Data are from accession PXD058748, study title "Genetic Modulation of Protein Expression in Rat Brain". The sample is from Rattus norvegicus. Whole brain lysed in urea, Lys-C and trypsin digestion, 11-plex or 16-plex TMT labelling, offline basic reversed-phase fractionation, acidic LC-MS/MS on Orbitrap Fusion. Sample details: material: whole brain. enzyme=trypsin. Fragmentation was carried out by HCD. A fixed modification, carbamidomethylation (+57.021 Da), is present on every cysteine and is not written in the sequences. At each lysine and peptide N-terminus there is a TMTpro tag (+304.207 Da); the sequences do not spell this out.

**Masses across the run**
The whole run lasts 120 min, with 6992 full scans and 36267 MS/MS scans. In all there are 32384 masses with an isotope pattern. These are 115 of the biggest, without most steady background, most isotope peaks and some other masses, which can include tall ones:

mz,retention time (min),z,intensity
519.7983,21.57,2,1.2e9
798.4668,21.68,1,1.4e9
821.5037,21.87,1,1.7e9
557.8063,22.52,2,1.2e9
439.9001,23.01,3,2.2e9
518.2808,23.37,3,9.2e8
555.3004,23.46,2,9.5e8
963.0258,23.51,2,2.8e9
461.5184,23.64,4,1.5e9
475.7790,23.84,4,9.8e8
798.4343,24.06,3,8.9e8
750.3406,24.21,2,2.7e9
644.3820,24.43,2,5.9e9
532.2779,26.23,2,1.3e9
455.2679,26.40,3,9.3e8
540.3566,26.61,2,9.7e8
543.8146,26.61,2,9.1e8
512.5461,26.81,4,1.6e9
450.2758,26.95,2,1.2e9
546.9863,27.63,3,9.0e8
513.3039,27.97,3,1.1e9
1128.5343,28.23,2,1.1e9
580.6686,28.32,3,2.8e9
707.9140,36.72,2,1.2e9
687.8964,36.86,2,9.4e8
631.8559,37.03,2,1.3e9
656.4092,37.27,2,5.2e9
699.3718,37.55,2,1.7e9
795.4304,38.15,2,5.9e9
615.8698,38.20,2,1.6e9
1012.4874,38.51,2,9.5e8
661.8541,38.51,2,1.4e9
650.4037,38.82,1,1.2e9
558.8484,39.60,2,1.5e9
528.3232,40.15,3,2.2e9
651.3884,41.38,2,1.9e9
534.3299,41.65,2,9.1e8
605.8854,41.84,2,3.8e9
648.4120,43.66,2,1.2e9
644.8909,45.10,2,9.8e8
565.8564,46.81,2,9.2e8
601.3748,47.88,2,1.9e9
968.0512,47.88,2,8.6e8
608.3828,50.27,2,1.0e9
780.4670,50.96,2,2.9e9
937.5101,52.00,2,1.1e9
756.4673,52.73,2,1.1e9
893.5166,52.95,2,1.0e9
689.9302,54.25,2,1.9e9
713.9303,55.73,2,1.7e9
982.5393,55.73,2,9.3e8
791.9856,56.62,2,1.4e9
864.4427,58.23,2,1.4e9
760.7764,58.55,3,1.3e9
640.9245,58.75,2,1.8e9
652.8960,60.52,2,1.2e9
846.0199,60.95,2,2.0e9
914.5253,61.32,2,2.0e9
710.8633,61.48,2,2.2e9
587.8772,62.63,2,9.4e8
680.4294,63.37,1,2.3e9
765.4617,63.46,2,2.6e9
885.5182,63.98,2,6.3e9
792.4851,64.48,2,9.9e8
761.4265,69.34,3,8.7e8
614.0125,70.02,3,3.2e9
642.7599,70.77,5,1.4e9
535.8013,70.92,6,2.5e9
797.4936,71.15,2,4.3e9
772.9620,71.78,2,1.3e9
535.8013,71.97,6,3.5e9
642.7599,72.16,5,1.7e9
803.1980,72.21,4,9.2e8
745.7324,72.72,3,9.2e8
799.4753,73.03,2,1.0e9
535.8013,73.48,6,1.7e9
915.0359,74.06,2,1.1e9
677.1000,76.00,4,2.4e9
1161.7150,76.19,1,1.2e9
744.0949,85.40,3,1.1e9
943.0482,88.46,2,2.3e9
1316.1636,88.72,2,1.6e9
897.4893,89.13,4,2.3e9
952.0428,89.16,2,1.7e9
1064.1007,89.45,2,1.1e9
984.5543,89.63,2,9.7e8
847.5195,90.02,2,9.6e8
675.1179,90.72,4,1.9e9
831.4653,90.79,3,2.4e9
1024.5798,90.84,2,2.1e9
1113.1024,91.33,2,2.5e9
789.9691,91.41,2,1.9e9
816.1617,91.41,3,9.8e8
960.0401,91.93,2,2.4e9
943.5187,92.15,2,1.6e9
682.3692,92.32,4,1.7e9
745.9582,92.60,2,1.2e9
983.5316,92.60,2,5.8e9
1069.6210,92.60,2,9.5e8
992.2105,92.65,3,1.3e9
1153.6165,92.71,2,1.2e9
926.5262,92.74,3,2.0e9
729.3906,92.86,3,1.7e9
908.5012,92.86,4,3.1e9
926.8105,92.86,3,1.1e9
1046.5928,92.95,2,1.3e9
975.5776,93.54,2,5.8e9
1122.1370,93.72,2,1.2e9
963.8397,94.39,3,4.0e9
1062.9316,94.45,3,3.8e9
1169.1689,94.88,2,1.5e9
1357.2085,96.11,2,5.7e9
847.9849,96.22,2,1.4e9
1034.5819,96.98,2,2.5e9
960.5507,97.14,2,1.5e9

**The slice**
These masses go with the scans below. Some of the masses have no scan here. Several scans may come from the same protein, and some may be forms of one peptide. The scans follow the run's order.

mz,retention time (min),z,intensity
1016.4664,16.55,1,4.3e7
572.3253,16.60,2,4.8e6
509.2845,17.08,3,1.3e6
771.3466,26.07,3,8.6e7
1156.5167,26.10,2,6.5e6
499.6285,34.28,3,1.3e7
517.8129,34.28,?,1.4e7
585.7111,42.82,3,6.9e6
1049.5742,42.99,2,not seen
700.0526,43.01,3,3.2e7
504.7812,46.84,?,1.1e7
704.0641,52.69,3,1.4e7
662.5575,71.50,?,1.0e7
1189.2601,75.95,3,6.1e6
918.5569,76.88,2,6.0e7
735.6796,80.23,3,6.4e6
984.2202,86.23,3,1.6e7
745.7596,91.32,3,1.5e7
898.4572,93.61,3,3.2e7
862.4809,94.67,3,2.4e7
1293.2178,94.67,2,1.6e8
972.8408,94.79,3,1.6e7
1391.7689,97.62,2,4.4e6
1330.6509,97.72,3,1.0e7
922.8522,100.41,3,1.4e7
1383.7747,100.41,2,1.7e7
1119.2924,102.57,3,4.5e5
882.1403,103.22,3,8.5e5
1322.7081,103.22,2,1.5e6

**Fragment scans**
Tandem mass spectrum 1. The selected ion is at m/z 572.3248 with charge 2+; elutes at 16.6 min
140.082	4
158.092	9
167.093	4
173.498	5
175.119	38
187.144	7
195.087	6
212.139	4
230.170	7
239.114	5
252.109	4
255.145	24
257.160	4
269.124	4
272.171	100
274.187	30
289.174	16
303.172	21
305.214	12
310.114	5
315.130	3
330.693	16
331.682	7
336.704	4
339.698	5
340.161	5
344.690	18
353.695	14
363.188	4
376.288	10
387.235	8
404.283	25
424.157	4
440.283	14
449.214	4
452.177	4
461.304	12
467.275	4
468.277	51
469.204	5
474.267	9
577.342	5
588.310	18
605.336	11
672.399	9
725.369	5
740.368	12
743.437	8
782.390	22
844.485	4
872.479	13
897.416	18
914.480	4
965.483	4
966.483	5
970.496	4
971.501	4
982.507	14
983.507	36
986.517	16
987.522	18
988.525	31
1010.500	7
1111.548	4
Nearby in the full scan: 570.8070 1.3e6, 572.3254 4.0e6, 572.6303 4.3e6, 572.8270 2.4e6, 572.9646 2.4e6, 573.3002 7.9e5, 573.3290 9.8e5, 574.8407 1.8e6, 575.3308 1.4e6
Interpretation: VGPNAEPR [99%]
Peak assignments:
175.119: y(1)
272.171: y(2)
740.368: y(7)
404.283: b(1)
461.304: b(2)
672.399: b(4)
743.437: b(5)
872.479: b(6)
158.092: y(1)-NH3
255.145: y(2)-NH3
376.288: a(1)
844.485: a(6)
269.124: int. GPN
315.130: int. NAE
340.161: int. GPNA
305.214: tag ion

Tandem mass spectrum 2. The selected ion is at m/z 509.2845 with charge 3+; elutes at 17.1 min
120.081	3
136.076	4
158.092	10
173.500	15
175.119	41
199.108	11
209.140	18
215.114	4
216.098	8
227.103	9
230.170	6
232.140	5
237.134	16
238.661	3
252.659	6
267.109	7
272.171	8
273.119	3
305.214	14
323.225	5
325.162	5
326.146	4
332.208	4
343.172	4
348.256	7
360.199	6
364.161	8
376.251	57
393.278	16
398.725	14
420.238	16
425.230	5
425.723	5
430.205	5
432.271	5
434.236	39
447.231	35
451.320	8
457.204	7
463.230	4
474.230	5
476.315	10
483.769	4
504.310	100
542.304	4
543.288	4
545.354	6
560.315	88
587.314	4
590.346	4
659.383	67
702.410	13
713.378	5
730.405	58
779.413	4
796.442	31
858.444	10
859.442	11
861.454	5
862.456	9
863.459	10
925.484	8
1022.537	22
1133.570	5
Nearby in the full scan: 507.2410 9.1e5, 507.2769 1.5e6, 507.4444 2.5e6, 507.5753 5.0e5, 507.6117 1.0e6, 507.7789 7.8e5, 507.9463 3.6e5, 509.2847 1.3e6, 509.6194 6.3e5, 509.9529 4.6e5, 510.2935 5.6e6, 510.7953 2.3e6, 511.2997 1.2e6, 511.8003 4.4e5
Interpretation: AQPEHVISQGR [99%]
Peak assignments:
175.119: y(1)
232.140: y(2)
360.199: y(3)
447.231: y(4)
560.315: y(5)
659.383: y(6)
796.442: y(7)
398.725: y(7)++
925.484: y(8)
1022.537: y(9)
376.251: b(1)
504.310: b(2)
730.405: b(4)
434.236: b(5)++
483.769: b(6)++
158.092: y(1)-NH3
215.114: y(2)-NH3
343.172: y(3)-NH3
430.205: y(4)-NH3
542.304: y(5)-H2O
543.288: y(5)-NH3
779.413: y(7)-NH3
1133.570: y(10)-NH3
713.378: b(4)-NH3
425.230: b(5)-H2O++
425.723: b(5)-NH3++
348.256: a(1)
476.315: a(2)
702.410: a(4)
199.108: int. PE-CO
209.140: int. HV-CO
216.098: int. SQ
227.103: int. PE
237.134: int. HV
267.109: int. EH
273.119: int. SQG
364.161: int. PEH
463.230: int. PEHV
305.214: tag ion

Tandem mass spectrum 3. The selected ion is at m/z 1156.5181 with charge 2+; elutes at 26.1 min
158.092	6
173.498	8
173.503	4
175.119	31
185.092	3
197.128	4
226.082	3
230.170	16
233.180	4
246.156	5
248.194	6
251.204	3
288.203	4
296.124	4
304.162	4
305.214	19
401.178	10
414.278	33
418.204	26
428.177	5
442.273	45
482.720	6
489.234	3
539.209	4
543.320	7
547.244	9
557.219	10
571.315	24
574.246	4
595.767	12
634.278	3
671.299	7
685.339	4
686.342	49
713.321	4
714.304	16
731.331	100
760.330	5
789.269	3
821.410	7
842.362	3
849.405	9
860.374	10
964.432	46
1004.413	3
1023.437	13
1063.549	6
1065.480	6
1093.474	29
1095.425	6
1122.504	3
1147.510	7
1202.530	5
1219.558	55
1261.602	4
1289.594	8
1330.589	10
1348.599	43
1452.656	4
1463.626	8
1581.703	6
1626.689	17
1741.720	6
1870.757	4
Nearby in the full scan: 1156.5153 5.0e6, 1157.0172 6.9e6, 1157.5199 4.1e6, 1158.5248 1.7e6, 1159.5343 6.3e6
Interpretation: HEDYDEPVYEPSENER [99%]
Peak assignments:
175.119: y(1)
304.162: y(2)
418.204: y(3)
547.244: y(4)
634.278: y(5)
731.331: y(6)
860.374: y(7)
1023.437: y(8)
1122.504: y(9)
1219.558: y(10)
1348.599: y(11)
1463.626: y(12)
1626.689: y(13)
1741.720: y(14)
1870.757: y(15)
442.273: b(1)
571.315: b(2)
686.342: b(3)
849.405: b(4)
964.432: b(5)
1093.474: b(6)
1289.594: b(8)
1452.656: b(9)
1581.703: b(10)
158.092: y(1)-NH3
401.178: y(3)-NH3
713.321: y(6)-H2O
714.304: y(6)-NH3
842.362: y(7)-H2O
1202.530: y(10)-NH3
1330.589: y(11)-H2O
414.278: a(1)
543.320: a(2)
821.410: a(4)
1065.480: a(6)
1261.602: a(8)
1147.510: parent-H2O++
185.092: int. PS
197.128: int. PV
428.177: int. PSEN
489.234: int. EPVY
557.219: int. PSENE
305.214: tag ion

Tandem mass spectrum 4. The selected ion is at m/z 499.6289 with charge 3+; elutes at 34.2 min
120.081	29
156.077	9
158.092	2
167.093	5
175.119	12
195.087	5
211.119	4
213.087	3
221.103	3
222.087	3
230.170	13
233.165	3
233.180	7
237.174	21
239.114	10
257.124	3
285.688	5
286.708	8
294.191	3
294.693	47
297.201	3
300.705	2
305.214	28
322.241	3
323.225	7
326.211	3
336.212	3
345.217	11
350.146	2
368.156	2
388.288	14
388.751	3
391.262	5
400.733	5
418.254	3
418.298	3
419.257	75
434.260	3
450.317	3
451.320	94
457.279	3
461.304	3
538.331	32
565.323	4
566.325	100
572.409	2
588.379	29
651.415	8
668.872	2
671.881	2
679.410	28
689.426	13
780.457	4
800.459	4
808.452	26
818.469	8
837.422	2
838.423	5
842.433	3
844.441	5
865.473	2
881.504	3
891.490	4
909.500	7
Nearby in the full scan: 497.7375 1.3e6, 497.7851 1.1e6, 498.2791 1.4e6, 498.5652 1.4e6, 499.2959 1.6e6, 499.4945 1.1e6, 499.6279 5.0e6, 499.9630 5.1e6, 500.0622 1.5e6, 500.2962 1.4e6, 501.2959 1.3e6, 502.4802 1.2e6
Interpretation: NFIETHK [99%]
Peak assignments:
451.320: y(1)
588.379: y(2)
294.693: y(2)++
689.426: y(3)
345.217: y(3)++
818.469: y(4)
419.257: b(1)
566.325: b(2)
679.410: b(3)
808.452: b(4)
909.500: b(5)
336.212: y(3)-H2O++
800.459: y(4)-H2O
400.733: y(4)-H2O++
457.279: y(5)-H2O++
891.490: b(5)-H2O
391.262: a(1)
538.331: a(2)
651.415: a(3)
780.457: a(4)
881.504: a(5)
211.119: int. TH-CO
221.103: int. TH-H2O
239.114: int. TH
350.146: int. ETH-H2O
368.156: int. ETH
120.081: imm(F)
305.214: tag ion

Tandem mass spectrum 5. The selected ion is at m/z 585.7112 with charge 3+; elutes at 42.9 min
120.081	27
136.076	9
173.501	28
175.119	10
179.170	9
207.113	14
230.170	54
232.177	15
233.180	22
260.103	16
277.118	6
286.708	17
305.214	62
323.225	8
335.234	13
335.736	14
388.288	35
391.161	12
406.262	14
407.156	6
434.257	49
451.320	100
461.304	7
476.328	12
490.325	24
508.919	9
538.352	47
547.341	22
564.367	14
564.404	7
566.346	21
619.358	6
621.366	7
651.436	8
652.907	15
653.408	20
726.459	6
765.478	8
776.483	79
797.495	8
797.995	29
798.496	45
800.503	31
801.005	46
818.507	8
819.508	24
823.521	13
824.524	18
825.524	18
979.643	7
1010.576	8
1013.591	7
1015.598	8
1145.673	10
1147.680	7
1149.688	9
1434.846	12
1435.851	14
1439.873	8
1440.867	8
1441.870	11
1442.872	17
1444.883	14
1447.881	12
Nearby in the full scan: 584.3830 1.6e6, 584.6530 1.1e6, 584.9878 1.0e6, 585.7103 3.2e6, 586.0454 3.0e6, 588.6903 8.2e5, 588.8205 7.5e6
Interpretation: ELKPIDK [85%]; alternatively ELKPLDK [10%]
The I/L forms fit the peaks equally well.
Peak assignments, taking the likeliest candidate:
451.320: y(1)
566.346: y(2)
776.483: y(4)
434.257: b(1)
547.341: b(2)
979.643: b(3)
490.325: b(3)++
652.907: b(6)++
406.262: a(1)
305.214: tag ion
653.408: b(6)++ M+1

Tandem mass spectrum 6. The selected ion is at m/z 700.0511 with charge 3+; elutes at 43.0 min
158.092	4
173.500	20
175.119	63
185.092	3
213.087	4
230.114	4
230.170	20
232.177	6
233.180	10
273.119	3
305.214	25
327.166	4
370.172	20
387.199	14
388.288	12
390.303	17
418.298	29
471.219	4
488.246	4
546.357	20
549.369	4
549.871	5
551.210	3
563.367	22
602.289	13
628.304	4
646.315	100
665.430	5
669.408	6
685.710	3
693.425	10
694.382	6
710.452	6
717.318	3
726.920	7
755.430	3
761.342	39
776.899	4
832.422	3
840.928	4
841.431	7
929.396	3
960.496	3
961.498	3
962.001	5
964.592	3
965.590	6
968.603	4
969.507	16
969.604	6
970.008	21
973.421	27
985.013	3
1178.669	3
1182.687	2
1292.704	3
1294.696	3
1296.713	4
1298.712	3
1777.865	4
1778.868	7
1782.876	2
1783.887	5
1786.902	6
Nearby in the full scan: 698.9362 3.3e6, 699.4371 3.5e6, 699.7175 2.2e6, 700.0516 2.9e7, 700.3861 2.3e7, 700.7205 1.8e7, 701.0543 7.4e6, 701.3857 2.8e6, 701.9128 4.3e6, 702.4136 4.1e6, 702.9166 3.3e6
Interpretation: IQFKPDDGTTPDR [99%]
Peak assignments:
175.119: y(1)
387.199: y(3)
488.246: y(4)
646.315: y(6)
761.342: y(7)
973.421: y(9)
776.899: y(11)++
840.928: y(12)++
418.298: b(1)
546.357: b(2)
693.425: b(3)
563.367: b(4)++
669.408: b(6)++
726.920: b(7)++
755.430: b(8)++
158.092: y(1)-NH3
273.119: y(2)-NH3
370.172: y(3)-NH3
471.219: y(4)-NH3
628.304: y(6)-H2O
832.422: y(12)-NH3++
390.303: a(1)
665.430: a(3)
694.382: parent-NH3+++
185.092: int. PD-CO
213.087: int. PD
305.214: tag ion
841.431: y(12)++ M+1

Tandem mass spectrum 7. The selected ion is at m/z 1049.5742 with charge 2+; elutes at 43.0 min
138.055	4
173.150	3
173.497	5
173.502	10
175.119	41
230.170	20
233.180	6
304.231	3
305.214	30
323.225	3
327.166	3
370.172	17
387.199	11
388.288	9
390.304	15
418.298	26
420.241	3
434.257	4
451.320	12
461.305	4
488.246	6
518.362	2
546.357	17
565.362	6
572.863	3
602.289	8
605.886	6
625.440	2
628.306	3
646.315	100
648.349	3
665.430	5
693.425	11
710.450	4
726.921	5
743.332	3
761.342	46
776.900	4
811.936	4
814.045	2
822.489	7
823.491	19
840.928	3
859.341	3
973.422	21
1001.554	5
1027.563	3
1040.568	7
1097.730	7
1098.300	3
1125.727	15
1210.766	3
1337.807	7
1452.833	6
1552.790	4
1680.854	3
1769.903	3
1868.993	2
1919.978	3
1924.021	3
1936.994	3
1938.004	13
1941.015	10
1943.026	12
Same neutral mass as scan 6, in a different charge state and at about the same time. Recurring here: scan 6's y(1), y(3), y(4), y(6), y(7), y(9), y(11)++ and y(12)++.
Interpretation: IQFKPDDGTTPDR [99%]
Peak assignments:
175.119: y(1)
387.199: y(3)
488.246: y(4)
646.315: y(6)
761.342: y(7)
973.422: y(9)
1552.790: y(11)
776.900: y(11)++
1680.854: y(12)
840.928: y(12)++
418.298: b(1)
546.357: b(2)
693.425: b(3)
1125.727: b(4)
1337.807: b(6)
1452.833: b(7)
726.921: b(7)++
1924.021: b(12)
370.172: y(3)-NH3
628.306: y(6)-H2O
743.332: y(7)-H2O
859.341: y(8)-NH3
390.304: a(1)
518.362: a(2)
665.430: a(3)
1097.730: a(4)
1040.568: parent-H2O++
305.214: tag ion

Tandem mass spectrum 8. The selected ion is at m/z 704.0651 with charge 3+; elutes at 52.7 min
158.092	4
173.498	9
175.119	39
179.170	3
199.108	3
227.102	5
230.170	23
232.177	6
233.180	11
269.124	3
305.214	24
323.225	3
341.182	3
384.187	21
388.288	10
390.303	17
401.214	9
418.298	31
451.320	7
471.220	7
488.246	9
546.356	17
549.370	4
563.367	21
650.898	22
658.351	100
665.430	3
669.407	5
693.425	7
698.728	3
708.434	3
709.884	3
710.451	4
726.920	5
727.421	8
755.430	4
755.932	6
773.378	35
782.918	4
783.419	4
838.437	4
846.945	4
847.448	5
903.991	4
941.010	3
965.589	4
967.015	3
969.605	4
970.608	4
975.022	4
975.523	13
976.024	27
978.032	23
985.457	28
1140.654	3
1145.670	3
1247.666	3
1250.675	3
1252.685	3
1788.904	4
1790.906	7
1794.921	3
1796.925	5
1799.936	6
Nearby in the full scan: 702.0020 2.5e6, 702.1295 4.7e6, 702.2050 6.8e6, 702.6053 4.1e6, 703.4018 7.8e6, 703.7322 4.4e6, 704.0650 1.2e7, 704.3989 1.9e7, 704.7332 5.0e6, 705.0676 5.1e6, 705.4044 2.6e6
Interpretation: IQFKPDDGISPER [99%]
Peak assignments:
175.119: y(1)
401.214: y(3)
488.246: y(4)
658.351: y(6)
773.378: y(7)
985.457: y(9)
782.918: y(11)++
846.945: y(12)++
418.298: b(1)
546.356: b(2)
693.425: b(3)
563.367: b(4)++
669.407: b(6)++
726.920: b(7)++
755.430: b(8)++
158.092: y(1)-NH3
384.187: y(3)-NH3
471.220: y(4)-NH3
838.437: y(12)-NH3++
390.303: a(1)
665.430: a(3)
199.108: int. PE-CO
227.102: int. PE
708.434: int. QFK
305.214: tag ion
727.421: b(7)++ M+1
755.932: b(8)++ M+1
783.419: y(11)++ M+1
847.448: y(12)++ M+1

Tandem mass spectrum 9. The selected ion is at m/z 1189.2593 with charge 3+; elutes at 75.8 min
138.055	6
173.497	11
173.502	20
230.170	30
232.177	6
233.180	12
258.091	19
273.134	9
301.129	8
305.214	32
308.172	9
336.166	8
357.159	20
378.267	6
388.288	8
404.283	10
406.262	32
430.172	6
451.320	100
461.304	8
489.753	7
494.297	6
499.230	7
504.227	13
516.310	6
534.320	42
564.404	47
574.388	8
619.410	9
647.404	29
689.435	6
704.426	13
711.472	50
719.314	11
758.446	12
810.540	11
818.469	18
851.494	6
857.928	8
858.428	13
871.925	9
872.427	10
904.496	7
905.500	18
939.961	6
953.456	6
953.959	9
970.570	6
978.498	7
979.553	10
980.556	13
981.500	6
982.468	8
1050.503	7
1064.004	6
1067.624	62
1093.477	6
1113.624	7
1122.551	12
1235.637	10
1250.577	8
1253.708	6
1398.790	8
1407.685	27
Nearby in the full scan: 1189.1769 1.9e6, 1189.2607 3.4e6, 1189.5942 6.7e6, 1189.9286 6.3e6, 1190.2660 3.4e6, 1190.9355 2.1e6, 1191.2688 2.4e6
Interpretation: TQLGNCSGIGDPTHYGYSTGQPCVFIK [99%]
Peak assignments:
451.320: y(1)
564.404: y(2)
711.472: y(3)
810.540: y(4)
970.570: y(5)
1067.624: y(6)
406.262: b(1)
534.320: b(2)
647.404: b(3)
704.426: b(4)
818.469: b(5)
978.498: b(6)
1122.551: b(8)
1235.637: b(9)
1407.685: b(11)
871.925: b(14)++
953.456: b(15)++
516.310: b(2)-H2O
378.267: a(1)
619.410: a(3)
258.091: int. PC
273.134: int. HY-CO
301.129: int. HY
336.166: int. PTH
357.159: int. PCV
499.230: int. PTHY
504.227: int. PCVF
719.314: int. PTHYGY
305.214: tag ion
872.427: b(14)++ M+1
953.959: b(15)++ M+1

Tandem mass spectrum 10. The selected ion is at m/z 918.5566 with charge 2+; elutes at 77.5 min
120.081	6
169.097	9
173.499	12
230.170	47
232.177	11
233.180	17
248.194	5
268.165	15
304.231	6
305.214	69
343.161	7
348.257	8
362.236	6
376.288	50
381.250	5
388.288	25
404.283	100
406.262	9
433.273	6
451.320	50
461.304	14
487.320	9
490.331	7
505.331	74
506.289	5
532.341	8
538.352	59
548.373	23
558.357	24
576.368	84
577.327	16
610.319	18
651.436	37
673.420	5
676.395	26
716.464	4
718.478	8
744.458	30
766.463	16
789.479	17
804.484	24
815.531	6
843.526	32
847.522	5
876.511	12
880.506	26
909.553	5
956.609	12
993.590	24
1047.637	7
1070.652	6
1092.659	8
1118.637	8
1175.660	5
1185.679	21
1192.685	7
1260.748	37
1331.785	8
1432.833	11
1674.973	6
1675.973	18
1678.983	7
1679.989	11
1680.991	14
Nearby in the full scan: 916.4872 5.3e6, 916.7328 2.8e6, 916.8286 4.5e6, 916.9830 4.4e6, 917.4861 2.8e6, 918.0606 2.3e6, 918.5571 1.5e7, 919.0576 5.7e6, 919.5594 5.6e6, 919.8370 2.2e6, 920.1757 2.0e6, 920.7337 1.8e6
Interpretation: VTAPAVLNDISK [99%]
Peak assignments:
451.320: y(1)
538.352: y(2)
651.436: y(3)
766.463: y(4)
880.506: y(5)
993.590: y(6)
1092.659: y(7)
1260.748: y(9)
1331.785: y(10)
1432.833: y(11)
404.283: b(1)
505.331: b(2)
576.368: b(3)
673.420: b(4)
744.458: b(5)
843.526: b(6)
956.609: b(7)
1070.652: b(8)
1185.679: b(9)
487.320: b(2)-H2O
558.357: b(3)-H2O
376.288: a(1)
548.373: a(3)
716.464: a(5)
815.531: a(6)
909.553: parent-H2O++
169.097: int. AP
268.165: int. PAV
343.161: int. LND
381.250: int. PAVL
610.319: int. PAVLND
305.214: tag ion

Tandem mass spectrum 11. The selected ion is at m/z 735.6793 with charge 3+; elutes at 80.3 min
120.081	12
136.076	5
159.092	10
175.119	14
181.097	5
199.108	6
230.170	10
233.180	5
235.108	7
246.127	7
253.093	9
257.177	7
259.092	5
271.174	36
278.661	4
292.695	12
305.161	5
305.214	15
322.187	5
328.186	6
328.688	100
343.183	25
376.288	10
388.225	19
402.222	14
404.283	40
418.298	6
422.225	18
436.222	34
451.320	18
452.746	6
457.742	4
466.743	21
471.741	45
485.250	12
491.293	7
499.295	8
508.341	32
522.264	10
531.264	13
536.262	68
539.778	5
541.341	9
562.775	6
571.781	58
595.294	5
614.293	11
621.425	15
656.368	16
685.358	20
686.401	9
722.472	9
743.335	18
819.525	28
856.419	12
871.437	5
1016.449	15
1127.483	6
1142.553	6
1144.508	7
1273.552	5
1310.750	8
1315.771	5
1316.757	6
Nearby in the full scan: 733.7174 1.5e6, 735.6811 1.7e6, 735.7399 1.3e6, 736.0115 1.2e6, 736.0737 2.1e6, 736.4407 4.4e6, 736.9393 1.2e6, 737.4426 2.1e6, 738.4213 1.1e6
Interpretation: VHDFEEQCIEEYFR [99%]
Peak assignments:
175.119: y(1)
322.187: y(2)
485.250: y(3)
614.293: y(4)
743.335: y(5)
856.419: y(6)
1016.449: y(7)
1144.508: y(8)
1273.552: y(9)
404.283: b(1)
541.341: b(2)
271.174: b(2)++
656.368: b(3)
328.688: b(3)++
402.222: b(4)++
466.743: b(5)++
531.264: b(6)++
595.294: b(7)++
305.161: y(2)-NH3
1127.483: y(8)-NH3
457.742: b(5)-H2O++
522.264: b(6)-H2O++
376.288: a(1)
253.093: int. HD
259.092: int. EE
120.081: imm(F)
136.076: imm(Y)
305.214: tag ion

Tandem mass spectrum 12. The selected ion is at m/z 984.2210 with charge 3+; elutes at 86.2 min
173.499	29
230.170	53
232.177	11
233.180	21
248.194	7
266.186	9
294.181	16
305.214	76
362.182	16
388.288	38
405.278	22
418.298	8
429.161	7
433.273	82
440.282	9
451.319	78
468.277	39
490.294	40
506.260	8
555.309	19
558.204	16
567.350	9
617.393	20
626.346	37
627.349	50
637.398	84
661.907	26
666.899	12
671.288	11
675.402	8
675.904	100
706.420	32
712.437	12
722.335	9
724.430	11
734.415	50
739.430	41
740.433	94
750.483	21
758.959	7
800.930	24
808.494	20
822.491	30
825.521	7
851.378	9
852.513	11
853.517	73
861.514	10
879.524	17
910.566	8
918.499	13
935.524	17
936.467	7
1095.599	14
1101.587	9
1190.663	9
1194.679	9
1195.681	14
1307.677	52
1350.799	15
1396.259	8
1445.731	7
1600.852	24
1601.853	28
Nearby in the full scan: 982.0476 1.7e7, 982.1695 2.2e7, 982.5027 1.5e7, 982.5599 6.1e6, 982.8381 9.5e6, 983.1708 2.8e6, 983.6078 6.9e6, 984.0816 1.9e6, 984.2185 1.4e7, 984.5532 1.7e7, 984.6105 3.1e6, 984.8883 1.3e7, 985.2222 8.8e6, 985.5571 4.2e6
Interpretation: QGPFPSKPPVPDTDEIWK [99%]
Peak assignments:
451.319: y(1)
637.398: y(2)
750.483: y(3)
879.524: y(4)
1095.599: y(6)
1307.677: y(8)
1600.852: y(11)
800.930: y(11)++
433.273: b(1)
490.294: b(2)
734.415: b(4)
918.499: b(6)
1350.799: b(7)
675.904: b(7)++
724.430: b(8)++
822.491: b(10)++
861.514: y(4)-H2O
666.899: b(7)-H2O++
405.278: a(1)
706.420: a(4)
294.181: int. PPV
429.161: int. PDTD
506.260: int. PPVPD
558.204: int. PDTDE
617.393: int. PSK
671.288: int. PDTDEI
910.566: int. PSKPPV
305.214: tag ion
1601.853: y(11) M+1

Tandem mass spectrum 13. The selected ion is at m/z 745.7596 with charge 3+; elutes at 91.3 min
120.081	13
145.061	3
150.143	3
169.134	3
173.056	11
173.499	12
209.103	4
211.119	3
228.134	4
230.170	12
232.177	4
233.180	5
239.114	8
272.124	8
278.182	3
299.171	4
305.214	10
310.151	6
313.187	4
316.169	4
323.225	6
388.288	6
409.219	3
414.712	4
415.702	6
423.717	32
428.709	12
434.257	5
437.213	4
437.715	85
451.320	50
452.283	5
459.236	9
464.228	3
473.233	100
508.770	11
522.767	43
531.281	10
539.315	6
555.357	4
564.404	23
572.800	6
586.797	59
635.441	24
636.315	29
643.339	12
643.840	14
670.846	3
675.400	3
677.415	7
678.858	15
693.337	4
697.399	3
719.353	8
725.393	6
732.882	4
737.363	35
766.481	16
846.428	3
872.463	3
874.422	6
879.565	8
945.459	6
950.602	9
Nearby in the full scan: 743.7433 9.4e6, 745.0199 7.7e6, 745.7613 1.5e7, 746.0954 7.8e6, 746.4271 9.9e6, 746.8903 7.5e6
Interpretation: ESDTHAVQIALMALK [99%]
Peak assignments:
451.320: y(1)
564.404: y(2)
635.441: y(3)
766.481: y(4)
879.565: y(5)
950.602: y(6)
434.257: b(1)
636.315: b(3)
737.363: b(4)
874.422: b(5)
437.715: b(5)++
945.459: b(6)
473.233: b(6)++
522.767: b(7)++
586.797: b(8)++
643.339: b(9)++
678.858: b(10)++
719.353: b(4)-H2O
428.709: b(5)-H2O++
464.228: b(6)-H2O++
846.428: a(5)
209.103: int. HA
211.119: int. TH-CO
228.134: int. VQ
239.114: int. TH
299.171: int. AVQ
310.151: int. THA
313.187: int. QIA
316.169: int. ALM
409.219: int. THAV
305.214: tag ion
643.840: b(9)++ M+1

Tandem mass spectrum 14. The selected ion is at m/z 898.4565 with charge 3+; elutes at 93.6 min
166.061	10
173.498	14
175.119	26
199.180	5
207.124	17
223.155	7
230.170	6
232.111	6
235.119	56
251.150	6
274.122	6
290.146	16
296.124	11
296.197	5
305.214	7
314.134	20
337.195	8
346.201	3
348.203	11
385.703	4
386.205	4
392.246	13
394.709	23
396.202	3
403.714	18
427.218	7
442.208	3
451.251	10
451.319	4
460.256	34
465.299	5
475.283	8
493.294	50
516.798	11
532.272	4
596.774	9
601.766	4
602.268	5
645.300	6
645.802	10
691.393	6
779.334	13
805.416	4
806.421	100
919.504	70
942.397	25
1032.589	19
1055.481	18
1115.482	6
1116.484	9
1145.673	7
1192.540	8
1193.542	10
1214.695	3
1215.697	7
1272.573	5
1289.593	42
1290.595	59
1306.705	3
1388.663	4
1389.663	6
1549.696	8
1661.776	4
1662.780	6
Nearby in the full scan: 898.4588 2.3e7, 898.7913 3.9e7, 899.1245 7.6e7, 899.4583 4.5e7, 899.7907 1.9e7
Interpretation: STPTDLILCVPHLYSCLEDR [99%]
Peak assignments:
175.119: y(1)
290.146: y(2)
532.272: y(4)
779.334: y(6)
942.397: y(7)
1055.481: y(8)
1192.540: y(9)
596.774: y(9)++
1289.593: y(10)
645.300: y(10)++
1388.663: y(11)
1661.776: y(13)
392.246: b(1)
493.294: b(2)
691.393: b(4)
806.421: b(5)
919.504: b(6)
1032.589: b(7)
1145.673: b(8)
1272.573: y(10)-NH3
475.283: b(2)-H2O
465.299: a(2)
207.124: int. PH-CO
223.155: int. HL-CO
235.119: int. PH
251.150: int. HL
274.122: int. LC
296.124: int. PTD-H2O
314.134: int. PTD
348.203: int. PHL
427.218: int. PTDL
305.214: tag ion
1193.542: y(9) M+1
1290.595: y(10) M+1
1389.663: y(11) M+1
1662.780: y(13) M+1

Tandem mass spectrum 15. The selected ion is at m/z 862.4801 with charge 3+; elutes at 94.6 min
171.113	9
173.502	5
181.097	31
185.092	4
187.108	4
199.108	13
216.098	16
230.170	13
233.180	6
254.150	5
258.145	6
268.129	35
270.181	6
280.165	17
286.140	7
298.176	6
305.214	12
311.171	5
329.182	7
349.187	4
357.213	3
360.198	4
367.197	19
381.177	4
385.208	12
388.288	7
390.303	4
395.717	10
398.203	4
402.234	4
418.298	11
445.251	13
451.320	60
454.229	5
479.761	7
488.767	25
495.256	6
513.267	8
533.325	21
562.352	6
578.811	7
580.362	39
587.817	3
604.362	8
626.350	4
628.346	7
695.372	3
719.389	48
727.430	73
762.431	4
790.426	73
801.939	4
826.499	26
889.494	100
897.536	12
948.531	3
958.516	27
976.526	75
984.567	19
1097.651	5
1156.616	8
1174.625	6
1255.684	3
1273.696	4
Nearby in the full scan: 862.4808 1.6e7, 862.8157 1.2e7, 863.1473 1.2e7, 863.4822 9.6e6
Interpretation: LDADAVSPTVSQLSAVFEK [99%]
Peak assignments:
451.320: y(1)
580.362: y(2)
727.430: y(3)
826.499: y(4)
897.536: y(5)
984.567: y(6)
1097.651: y(7)
418.298: b(1)
533.325: b(2)
604.362: b(3)
719.389: b(4)
790.426: b(5)
889.494: b(6)
976.526: b(7)
1174.625: b(9)
1273.696: b(10)
562.352: y(2)-H2O
958.516: b(7)-H2O
1156.616: b(9)-H2O
1255.684: b(10)-H2O
390.303: a(1)
762.431: a(5)
948.531: a(7)
171.113: int. AV
181.097: int. PT-H2O
185.092: int. SP
187.108: int. VS
199.108: int. PT
216.098: int. SQ
258.145: int. AVS
280.165: int. PTV-H2O
286.140: int. DAV
298.176: int. PTV
311.171: int. SQL-H2O
329.182: int. SQL
385.208: int. VSPT
513.267: int. PTVSQ
626.350: int. PTVSQL
305.214: tag ion

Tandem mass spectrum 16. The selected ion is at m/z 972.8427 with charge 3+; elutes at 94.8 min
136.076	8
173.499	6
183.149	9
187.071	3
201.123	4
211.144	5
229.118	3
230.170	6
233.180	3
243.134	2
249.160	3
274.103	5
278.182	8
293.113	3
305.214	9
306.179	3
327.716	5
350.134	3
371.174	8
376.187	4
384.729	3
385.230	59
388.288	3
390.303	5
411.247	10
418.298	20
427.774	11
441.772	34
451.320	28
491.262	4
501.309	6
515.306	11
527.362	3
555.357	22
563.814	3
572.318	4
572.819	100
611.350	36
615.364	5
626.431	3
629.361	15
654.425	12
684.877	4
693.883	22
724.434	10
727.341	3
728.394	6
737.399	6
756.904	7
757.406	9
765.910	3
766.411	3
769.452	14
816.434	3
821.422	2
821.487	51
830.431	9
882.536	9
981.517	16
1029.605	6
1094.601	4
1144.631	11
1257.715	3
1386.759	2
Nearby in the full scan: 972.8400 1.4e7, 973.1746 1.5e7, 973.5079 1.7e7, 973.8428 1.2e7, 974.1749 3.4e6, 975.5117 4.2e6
Interpretation: IHVDLFDLESGEYLCPLCK [99%]
Peak assignments:
451.320: y(1)
611.350: y(2)
306.179: y(2)++
724.434: y(3)
821.487: y(4)
411.247: y(4)++
981.517: y(5)
491.262: y(5)++
1094.601: y(6)
418.298: b(1)
555.357: b(2)
278.182: b(2)++
654.425: b(3)
327.716: b(3)++
769.452: b(4)
385.230: b(4)++
882.536: b(5)
441.772: b(5)++
1029.605: b(6)
515.306: b(6)++
1144.631: b(7)
572.819: b(7)++
1257.715: b(8)
629.361: b(8)++
1386.759: b(9)
693.883: b(9)++
737.399: b(10)++
765.910: b(11)++
830.431: b(12)++
563.814: b(7)-H2O++
684.877: b(9)-H2O++
728.394: b(10)-H2O++
756.904: b(11)-H2O++
821.422: b(12)-H2O++
390.303: a(1)
527.362: a(2)
626.431: a(3)
183.149: int. PL-CO
187.071: int. GE
201.123: int. DL-CO
211.144: int. PL
229.118: int. DL
243.134: int. LE
274.103: int. ESG
293.113: int. EY
350.134: int. GEY
371.174: int. LCP
376.187: int. DLF
136.076: imm(Y)
305.214: tag ion
757.406: b(11)-H2O++ M+1
766.411: b(11)++ M+1

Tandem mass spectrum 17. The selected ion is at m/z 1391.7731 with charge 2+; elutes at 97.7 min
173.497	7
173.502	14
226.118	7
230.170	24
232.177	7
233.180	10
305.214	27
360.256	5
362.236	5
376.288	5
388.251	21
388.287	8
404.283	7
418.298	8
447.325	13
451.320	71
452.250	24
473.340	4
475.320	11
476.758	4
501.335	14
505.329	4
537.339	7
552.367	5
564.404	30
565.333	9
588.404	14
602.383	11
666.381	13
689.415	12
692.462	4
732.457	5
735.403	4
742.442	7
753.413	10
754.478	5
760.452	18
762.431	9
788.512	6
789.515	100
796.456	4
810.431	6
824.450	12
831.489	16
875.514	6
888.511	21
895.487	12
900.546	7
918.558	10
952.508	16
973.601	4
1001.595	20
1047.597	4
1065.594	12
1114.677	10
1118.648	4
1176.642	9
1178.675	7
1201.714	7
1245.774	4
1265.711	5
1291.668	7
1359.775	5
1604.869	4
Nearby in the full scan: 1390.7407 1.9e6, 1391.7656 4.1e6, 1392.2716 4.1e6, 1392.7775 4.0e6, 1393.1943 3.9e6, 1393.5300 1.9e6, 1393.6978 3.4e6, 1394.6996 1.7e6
Interpretation: M[Oxidation]ITSAAGIISLLDEEEPQLK [99%]
Peak assignments:
451.320: y(1)
564.404: y(2)
692.462: y(3)
789.515: y(4)
918.558: y(5)
1047.597: y(6)
1176.642: y(7)
1291.668: y(8)
1604.869: y(11)
452.250: b(1)
565.333: b(2)
666.381: b(3)
753.413: b(4)
824.450: b(5)
895.487: b(6)
952.508: b(7)
1065.594: b(8)
1178.675: b(9)
1265.711: b(10)
900.546: y(5)-H2O
501.335: b(2)-CH4SO
602.383: b(3)-CH4SO
689.415: b(4)-CH4SO
735.403: b(4)-H2O
760.452: b(5)-CH4SO
831.489: b(6)-CH4SO
888.511: b(7)-CH4SO
1001.595: b(8)-CH4SO
1114.677: b(9)-CH4SO
1201.714: b(10)-CH4SO
537.339: a(2)
796.456: a(5)
1359.775: parent-CH4SO++
226.118: int. PQ
305.214: tag ion

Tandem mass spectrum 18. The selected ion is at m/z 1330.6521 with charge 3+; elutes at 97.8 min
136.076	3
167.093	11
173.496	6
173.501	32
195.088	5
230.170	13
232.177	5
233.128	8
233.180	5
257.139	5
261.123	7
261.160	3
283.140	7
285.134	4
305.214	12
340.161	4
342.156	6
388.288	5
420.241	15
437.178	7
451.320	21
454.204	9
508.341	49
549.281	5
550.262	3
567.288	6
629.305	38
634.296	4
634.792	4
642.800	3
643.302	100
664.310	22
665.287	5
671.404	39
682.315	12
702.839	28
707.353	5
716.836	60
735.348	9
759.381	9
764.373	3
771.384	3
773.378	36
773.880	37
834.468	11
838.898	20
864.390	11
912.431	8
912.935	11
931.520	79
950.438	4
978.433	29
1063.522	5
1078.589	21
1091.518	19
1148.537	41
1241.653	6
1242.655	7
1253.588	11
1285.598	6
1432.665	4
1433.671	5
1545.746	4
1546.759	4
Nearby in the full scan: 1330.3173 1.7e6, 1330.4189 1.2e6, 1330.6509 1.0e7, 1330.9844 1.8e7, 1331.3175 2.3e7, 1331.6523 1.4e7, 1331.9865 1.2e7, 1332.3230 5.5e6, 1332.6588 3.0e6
Interpretation: DEDAENLGHFIMFPANGNIDLMYFPYYGK [99%]
Peak assignments:
451.320: y(1)
508.341: y(2)
671.404: y(3)
834.468: y(4)
931.520: y(5)
1078.589: y(6)
1241.653: y(7)
420.241: b(1)
549.281: b(2)
664.310: b(3)
735.348: b(4)
864.390: b(5)
978.433: b(6)
1091.518: b(7)
1148.537: b(8)
1285.598: b(9)
643.302: b(9)++
1432.665: b(10)
716.836: b(10)++
1545.746: b(11)
773.378: b(11)++
838.898: b(12)++
912.431: b(13)++
634.296: b(9)-H2O++
634.792: b(9)-NH3++
764.373: b(11)-H2O++
707.353: a(4)
950.438: a(6)
1063.522: a(7)
167.093: int. GH-CO
195.088: int. GH
233.128: int. PY-CO
257.139: int. HF-CO
261.123: int. PY
261.160: int. FI
283.140: int. PAN
285.134: int. HF
340.161: int. PANG
342.156: int. GHF
454.204: int. PANGN
567.288: int. PANGNI
136.076: imm(Y)
305.214: tag ion
773.880: b(11)++ M+1
912.935: b(13)++ M+1
1242.655: y(7) M+1
1433.671: b(10) M+1
1546.759: b(11) M+1

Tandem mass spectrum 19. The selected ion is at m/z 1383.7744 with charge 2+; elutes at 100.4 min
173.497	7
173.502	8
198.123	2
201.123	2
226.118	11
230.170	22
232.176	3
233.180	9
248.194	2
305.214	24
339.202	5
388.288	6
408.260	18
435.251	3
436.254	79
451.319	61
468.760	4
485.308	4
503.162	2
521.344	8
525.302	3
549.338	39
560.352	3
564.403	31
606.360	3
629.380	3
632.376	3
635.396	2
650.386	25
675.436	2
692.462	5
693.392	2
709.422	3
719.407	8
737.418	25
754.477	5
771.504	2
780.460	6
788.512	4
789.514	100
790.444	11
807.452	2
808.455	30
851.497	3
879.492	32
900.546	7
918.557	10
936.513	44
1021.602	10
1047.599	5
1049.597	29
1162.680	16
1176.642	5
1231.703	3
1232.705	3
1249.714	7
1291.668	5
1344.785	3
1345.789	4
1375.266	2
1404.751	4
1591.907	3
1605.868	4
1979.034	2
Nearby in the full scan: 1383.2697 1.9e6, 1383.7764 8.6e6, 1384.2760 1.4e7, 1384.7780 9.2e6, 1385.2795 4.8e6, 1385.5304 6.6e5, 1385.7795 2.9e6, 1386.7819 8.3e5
Compared with scan 17, the neutral mass is about 16.00 Da lighter. Recurring here: that scan's y(1), y(2), y(3), y(4), y(5), y(6), y(7) and y(8). Shifted by that mass: that scan's b(1) to 436.254, b(2) to 549.338, b(3) to 650.386, b(4) to 737.418, b(5) to 808.455.
Interpretation: MITSAAGIISLLDEEEPQLK [99%]
Peak assignments:
451.319: y(1)
564.403: y(2)
692.462: y(3)
789.514: y(4)
918.557: y(5)
1047.599: y(6)
1176.642: y(7)
1291.668: y(8)
1404.751: y(9)
436.254: b(1)
549.338: b(2)
650.386: b(3)
737.418: b(4)
808.455: b(5)
879.492: b(6)
936.513: b(7)
1049.597: b(8)
1162.680: b(9)
1249.714: b(10)
675.436: y(3)-NH3
771.504: y(4)-H2O
900.546: y(5)-H2O
632.376: b(3)-H2O
719.407: b(4)-H2O
790.444: b(5)-H2O
1231.703: b(10)-H2O
1344.785: b(11)-H2O
408.260: a(1)
521.344: a(2)
709.422: a(4)
780.460: a(5)
851.497: a(6)
1021.602: a(8)
1375.266: parent-NH3++
198.123: int. PQ-CO
201.123: int. IS
226.118: int. PQ
339.202: int. PQL
503.162: int. DEEE
305.214: tag ion
1232.705: b(10)-H2O M+1
1345.789: b(11)-H2O M+1

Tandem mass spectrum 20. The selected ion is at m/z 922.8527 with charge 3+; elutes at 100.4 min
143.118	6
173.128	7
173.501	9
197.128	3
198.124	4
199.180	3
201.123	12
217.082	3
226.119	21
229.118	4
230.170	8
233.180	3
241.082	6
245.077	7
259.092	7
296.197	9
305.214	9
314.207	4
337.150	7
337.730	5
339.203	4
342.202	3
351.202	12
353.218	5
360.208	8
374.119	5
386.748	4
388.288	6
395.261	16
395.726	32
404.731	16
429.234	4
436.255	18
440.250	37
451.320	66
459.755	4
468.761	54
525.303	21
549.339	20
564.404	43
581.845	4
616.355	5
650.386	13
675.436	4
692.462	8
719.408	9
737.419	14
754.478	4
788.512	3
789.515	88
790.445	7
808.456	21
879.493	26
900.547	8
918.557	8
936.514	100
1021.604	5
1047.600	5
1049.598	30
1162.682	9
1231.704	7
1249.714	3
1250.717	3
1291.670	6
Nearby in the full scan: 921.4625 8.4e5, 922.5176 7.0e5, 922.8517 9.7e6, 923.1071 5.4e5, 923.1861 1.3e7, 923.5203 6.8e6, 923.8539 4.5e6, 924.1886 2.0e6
Same neutral mass as scan 19, in a different charge state and at about the same time. The peaks in common include scan 19's b(10), y(1), y(2), y(3), y(4), y(5), y(6) and y(8).
Interpretation: MITSAAGIISLLDEEEPQLK [99%]
Peak assignments:
451.320: y(1)
564.404: y(2)
692.462: y(3)
789.515: y(4)
395.261: y(4)++
918.557: y(5)
1047.600: y(6)
1291.670: y(8)
436.255: b(1)
549.339: b(2)
650.386: b(3)
737.419: b(4)
808.456: b(5)
879.493: b(6)
936.514: b(7)
1049.598: b(8)
1162.682: b(9)
1249.714: b(10)
675.436: y(3)-NH3
386.748: y(4)-NH3++
900.547: y(5)-H2O
719.408: b(4)-H2O
790.445: b(5)-H2O
1231.704: b(10)-H2O
1021.604: a(8)
173.128: int. IS-CO
198.124: int. PQ-CO
201.123: int. IS
217.082: int. DE-CO
226.119: int. PQ
229.118: int. LD
241.082: int. EE-H2O
245.077: int. DE
259.092: int. EE
296.197: int. IIS-H2O
314.207: int. IIS
339.203: int. PQL
342.202: int. LLD
374.119: int. DEE
429.234: int. SLLD
305.214: tag ion
1250.717: b(10) M+1

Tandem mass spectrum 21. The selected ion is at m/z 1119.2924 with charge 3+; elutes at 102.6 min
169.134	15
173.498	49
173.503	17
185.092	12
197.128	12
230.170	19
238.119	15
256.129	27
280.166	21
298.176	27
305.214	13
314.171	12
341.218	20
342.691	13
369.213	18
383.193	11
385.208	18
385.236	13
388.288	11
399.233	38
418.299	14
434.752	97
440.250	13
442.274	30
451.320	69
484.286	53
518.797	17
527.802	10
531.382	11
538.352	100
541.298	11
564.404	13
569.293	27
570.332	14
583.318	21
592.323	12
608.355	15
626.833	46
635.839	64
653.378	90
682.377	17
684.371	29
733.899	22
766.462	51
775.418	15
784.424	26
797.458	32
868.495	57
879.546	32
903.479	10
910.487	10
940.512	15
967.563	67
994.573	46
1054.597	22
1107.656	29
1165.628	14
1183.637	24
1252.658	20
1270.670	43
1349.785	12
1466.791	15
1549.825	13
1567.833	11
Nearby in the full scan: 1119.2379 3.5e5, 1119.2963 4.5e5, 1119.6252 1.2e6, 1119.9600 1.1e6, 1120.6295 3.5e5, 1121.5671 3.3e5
Interpretation: HQNLAVSESPVTPSALAELLDLLDSK [99%]
Peak assignments:
451.320: y(1)
538.352: y(2)
653.378: y(3)
766.462: y(4)
879.546: y(5)
994.573: y(6)
1107.656: y(7)
1349.785: y(9)
442.274: b(1)
570.332: b(2)
684.371: b(3)
342.691: b(3)++
797.458: b(4)
399.233: b(4)++
868.495: b(5)
434.752: b(5)++
967.563: b(6)
484.286: b(6)++
1054.597: b(7)
527.802: b(7)++
1183.637: b(8)
592.323: b(8)++
1270.670: b(9)
635.839: b(9)++
1466.791: b(11)
733.899: b(11)++
1567.833: b(12)
784.424: b(12)++
518.797: b(7)-H2O++
1165.628: b(8)-H2O
583.318: b(8)-H2O++
1252.658: b(9)-H2O
626.833: b(9)-H2O++
1549.825: b(12)-H2O
775.418: b(12)-H2O++
903.479: b(15)-NH3++
169.134: int. PV-CO
185.092: int. SP
197.128: int. PV
238.119: int. PSA-H2O
256.129: int. PSA
280.166: int. PVT-H2O
298.176: int. PVT
314.171: int. LAE
369.213: int. PSAL
385.208: int. SPVT
440.250: int. PSALA
569.293: int. PSALAE
305.214: tag ion

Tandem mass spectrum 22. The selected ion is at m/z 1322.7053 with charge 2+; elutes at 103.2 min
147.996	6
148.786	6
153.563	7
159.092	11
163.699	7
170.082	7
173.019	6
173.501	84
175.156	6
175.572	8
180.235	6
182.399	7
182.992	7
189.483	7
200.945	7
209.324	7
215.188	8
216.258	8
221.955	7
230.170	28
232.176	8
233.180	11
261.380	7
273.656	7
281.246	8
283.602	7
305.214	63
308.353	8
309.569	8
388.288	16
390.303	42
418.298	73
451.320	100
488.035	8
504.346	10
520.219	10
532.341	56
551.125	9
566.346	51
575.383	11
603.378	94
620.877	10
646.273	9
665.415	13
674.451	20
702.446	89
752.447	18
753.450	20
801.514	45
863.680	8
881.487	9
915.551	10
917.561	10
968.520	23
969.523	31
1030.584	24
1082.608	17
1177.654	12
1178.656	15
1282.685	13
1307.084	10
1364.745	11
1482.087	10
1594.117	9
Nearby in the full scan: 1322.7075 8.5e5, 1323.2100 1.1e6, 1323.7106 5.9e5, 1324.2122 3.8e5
Interpretation: LNAVVNDFWAEISESVDK [99%]
Peak assignments:
451.320: y(1)
566.346: y(2)
665.415: y(3)
752.447: y(4)
881.487: y(5)
968.520: y(6)
418.298: b(1)
532.341: b(2)
603.378: b(3)
702.446: b(4)
801.514: b(5)
915.551: b(6)
1030.584: b(7)
1177.654: b(8)
390.303: a(1)
504.346: a(2)
575.383: a(3)
674.451: a(4)
520.219: int. DFWA
159.092: imm(W)
305.214: tag ion
1178.656: b(8) M+1

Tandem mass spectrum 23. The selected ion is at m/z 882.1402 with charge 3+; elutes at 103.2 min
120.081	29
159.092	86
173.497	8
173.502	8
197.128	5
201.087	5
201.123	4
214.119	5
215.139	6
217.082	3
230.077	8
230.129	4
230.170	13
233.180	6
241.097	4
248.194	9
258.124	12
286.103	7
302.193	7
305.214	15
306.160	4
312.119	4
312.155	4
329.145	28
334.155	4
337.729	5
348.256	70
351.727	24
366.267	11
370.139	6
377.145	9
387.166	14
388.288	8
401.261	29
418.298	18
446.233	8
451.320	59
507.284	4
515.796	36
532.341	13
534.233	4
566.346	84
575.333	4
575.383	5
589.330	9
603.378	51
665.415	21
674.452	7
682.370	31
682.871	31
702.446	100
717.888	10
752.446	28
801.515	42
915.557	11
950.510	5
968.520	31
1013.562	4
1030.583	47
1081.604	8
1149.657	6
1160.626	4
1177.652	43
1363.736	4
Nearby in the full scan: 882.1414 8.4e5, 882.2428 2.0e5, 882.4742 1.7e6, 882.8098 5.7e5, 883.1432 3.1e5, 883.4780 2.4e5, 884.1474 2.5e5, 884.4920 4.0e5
Same neutral mass as scan 22, at another charge and at about the same time. Shared peaks include scan 22's b(6), b(7), b(8), y(1), y(2), y(3), y(4) and y(6).
Interpretation: LNAVVNDFWAEISESVDK [99%]
Peak assignments:
451.320: y(1)
566.346: y(2)
665.415: y(3)
752.446: y(4)
968.520: y(6)
1081.604: y(7)
418.298: b(1)
532.341: b(2)
603.378: b(3)
702.446: b(4)
801.515: b(5)
915.557: b(6)
1030.583: b(7)
1177.652: b(8)
1363.736: b(9)
950.510: y(6)-H2O
1013.562: b(7)-NH3
1160.626: b(8)-NH3
575.383: a(3)
674.452: a(4)
1149.657: a(8)
201.087: int. AE
201.123: int. IS
214.119: int. VN
217.082: int. SE
230.077: int. ND
230.129: int. WA-CO
258.124: int. WA
306.160: int. FW-CO
329.145: int. VND
334.155: int. FW
377.145: int. NDF
387.166: int. WAE
534.233: int. FWAE
120.081: imm(F)
159.092: imm(W)
305.214: tag ion

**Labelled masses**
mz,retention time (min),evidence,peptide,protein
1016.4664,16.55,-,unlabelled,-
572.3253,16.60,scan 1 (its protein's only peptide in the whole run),VGPNAEPR,Relch (rests on one peptide)
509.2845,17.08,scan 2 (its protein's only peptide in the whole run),AQPEHVISQGR,Mpst (rests on one peptide)
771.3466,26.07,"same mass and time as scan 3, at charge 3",HEDYDEPVYEPSENER,Asph
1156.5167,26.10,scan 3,HEDYDEPVYEPSENER,Asph
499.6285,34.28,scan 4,NFIETHK,Ubr1
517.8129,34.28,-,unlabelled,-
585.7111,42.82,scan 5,ELKPIDK,Neo1
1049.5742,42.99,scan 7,IQFKPDDGTTPDR,Fubp1
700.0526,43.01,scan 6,IQFKPDDGTTPDR,Fubp1
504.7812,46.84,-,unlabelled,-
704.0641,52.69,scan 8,IQFKPDDGISPER,a variant or close relative of Fubp1
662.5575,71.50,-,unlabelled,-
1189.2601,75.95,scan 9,TQLGNCSGIGDPTHYGYSTGQPCVFIK,Atp1b2
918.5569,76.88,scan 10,VTAPAVLNDISK,Prrc2c
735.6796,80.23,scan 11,VHDFEEQCIEEYFR,Trpm3
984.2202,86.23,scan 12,QGPFPSKPPVPDTDEIWK,Prrc2c
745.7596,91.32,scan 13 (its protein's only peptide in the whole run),ESDTHAVQIALMALK,Gucy1a1 (rests on one peptide)
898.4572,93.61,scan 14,STPTDLILCVPHLYSCLEDR,Ckap5
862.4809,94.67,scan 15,LDADAVSPTVSQLSAVFEK,Ppp1r9b
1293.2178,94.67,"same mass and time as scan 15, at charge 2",LDADAVSPTVSQLSAVFEK,Ppp1r9b
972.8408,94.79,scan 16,IHVDLFDLESGEYLCPLCK,Ubr1
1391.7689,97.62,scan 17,M[Oxidation]ITSAAGIISLLDEEEPQLK,Psmd1
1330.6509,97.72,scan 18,DEDAENLGHFIMFPANGNIDLMYFPYYGK,Atp1b2
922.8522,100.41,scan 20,MITSAAGIISLLDEEEPQLK,Psmd1
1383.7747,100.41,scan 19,MITSAAGIISLLDEEEPQLK,Psmd1
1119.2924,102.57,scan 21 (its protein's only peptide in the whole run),HQNLAVSESPVTPSALAELLDLLDSK,Gatb (rests on one peptide)
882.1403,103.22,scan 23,LNAVVNDFWAEISESVDK,Psmd1
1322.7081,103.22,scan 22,LNAVVNDFWAEISESVDK,Psmd1

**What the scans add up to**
- Scans 4 and 16: 2 peptides of E3 ubiquitin-protein ligase (Ubr1, D5MTG9). These scans cover residues 1046-1052 and 1186-1204 of its 1757 residues.
- Scans 6, 7 and 8: 2 peptides of Far upstream element-binding protein 1 (Fubp1, Q32PX7) or of its close relatives.
- Scans 9 and 18: 2 peptides of Sodium/potassium-transporting ATPase subunit beta-2 (Atp1b2, P13638). These scans cover residues 155-181 and 205-233 of its 290 residues.
- Scans 10 and 12: 2 peptides of Proline-rich coiled-coil 2C (Prrc2c, A0ABK0LXS5). These scans cover residues 428-445 and 1960-1971 of its 2864 residues.
- Scans 17, 19, 20, 22 and 23: 2 peptides of 26S proteasome non-ATPase regulatory subunit 1 (Psmd1, O88761). These scans cover residues 1-20 and 27-44 of its 953 residues.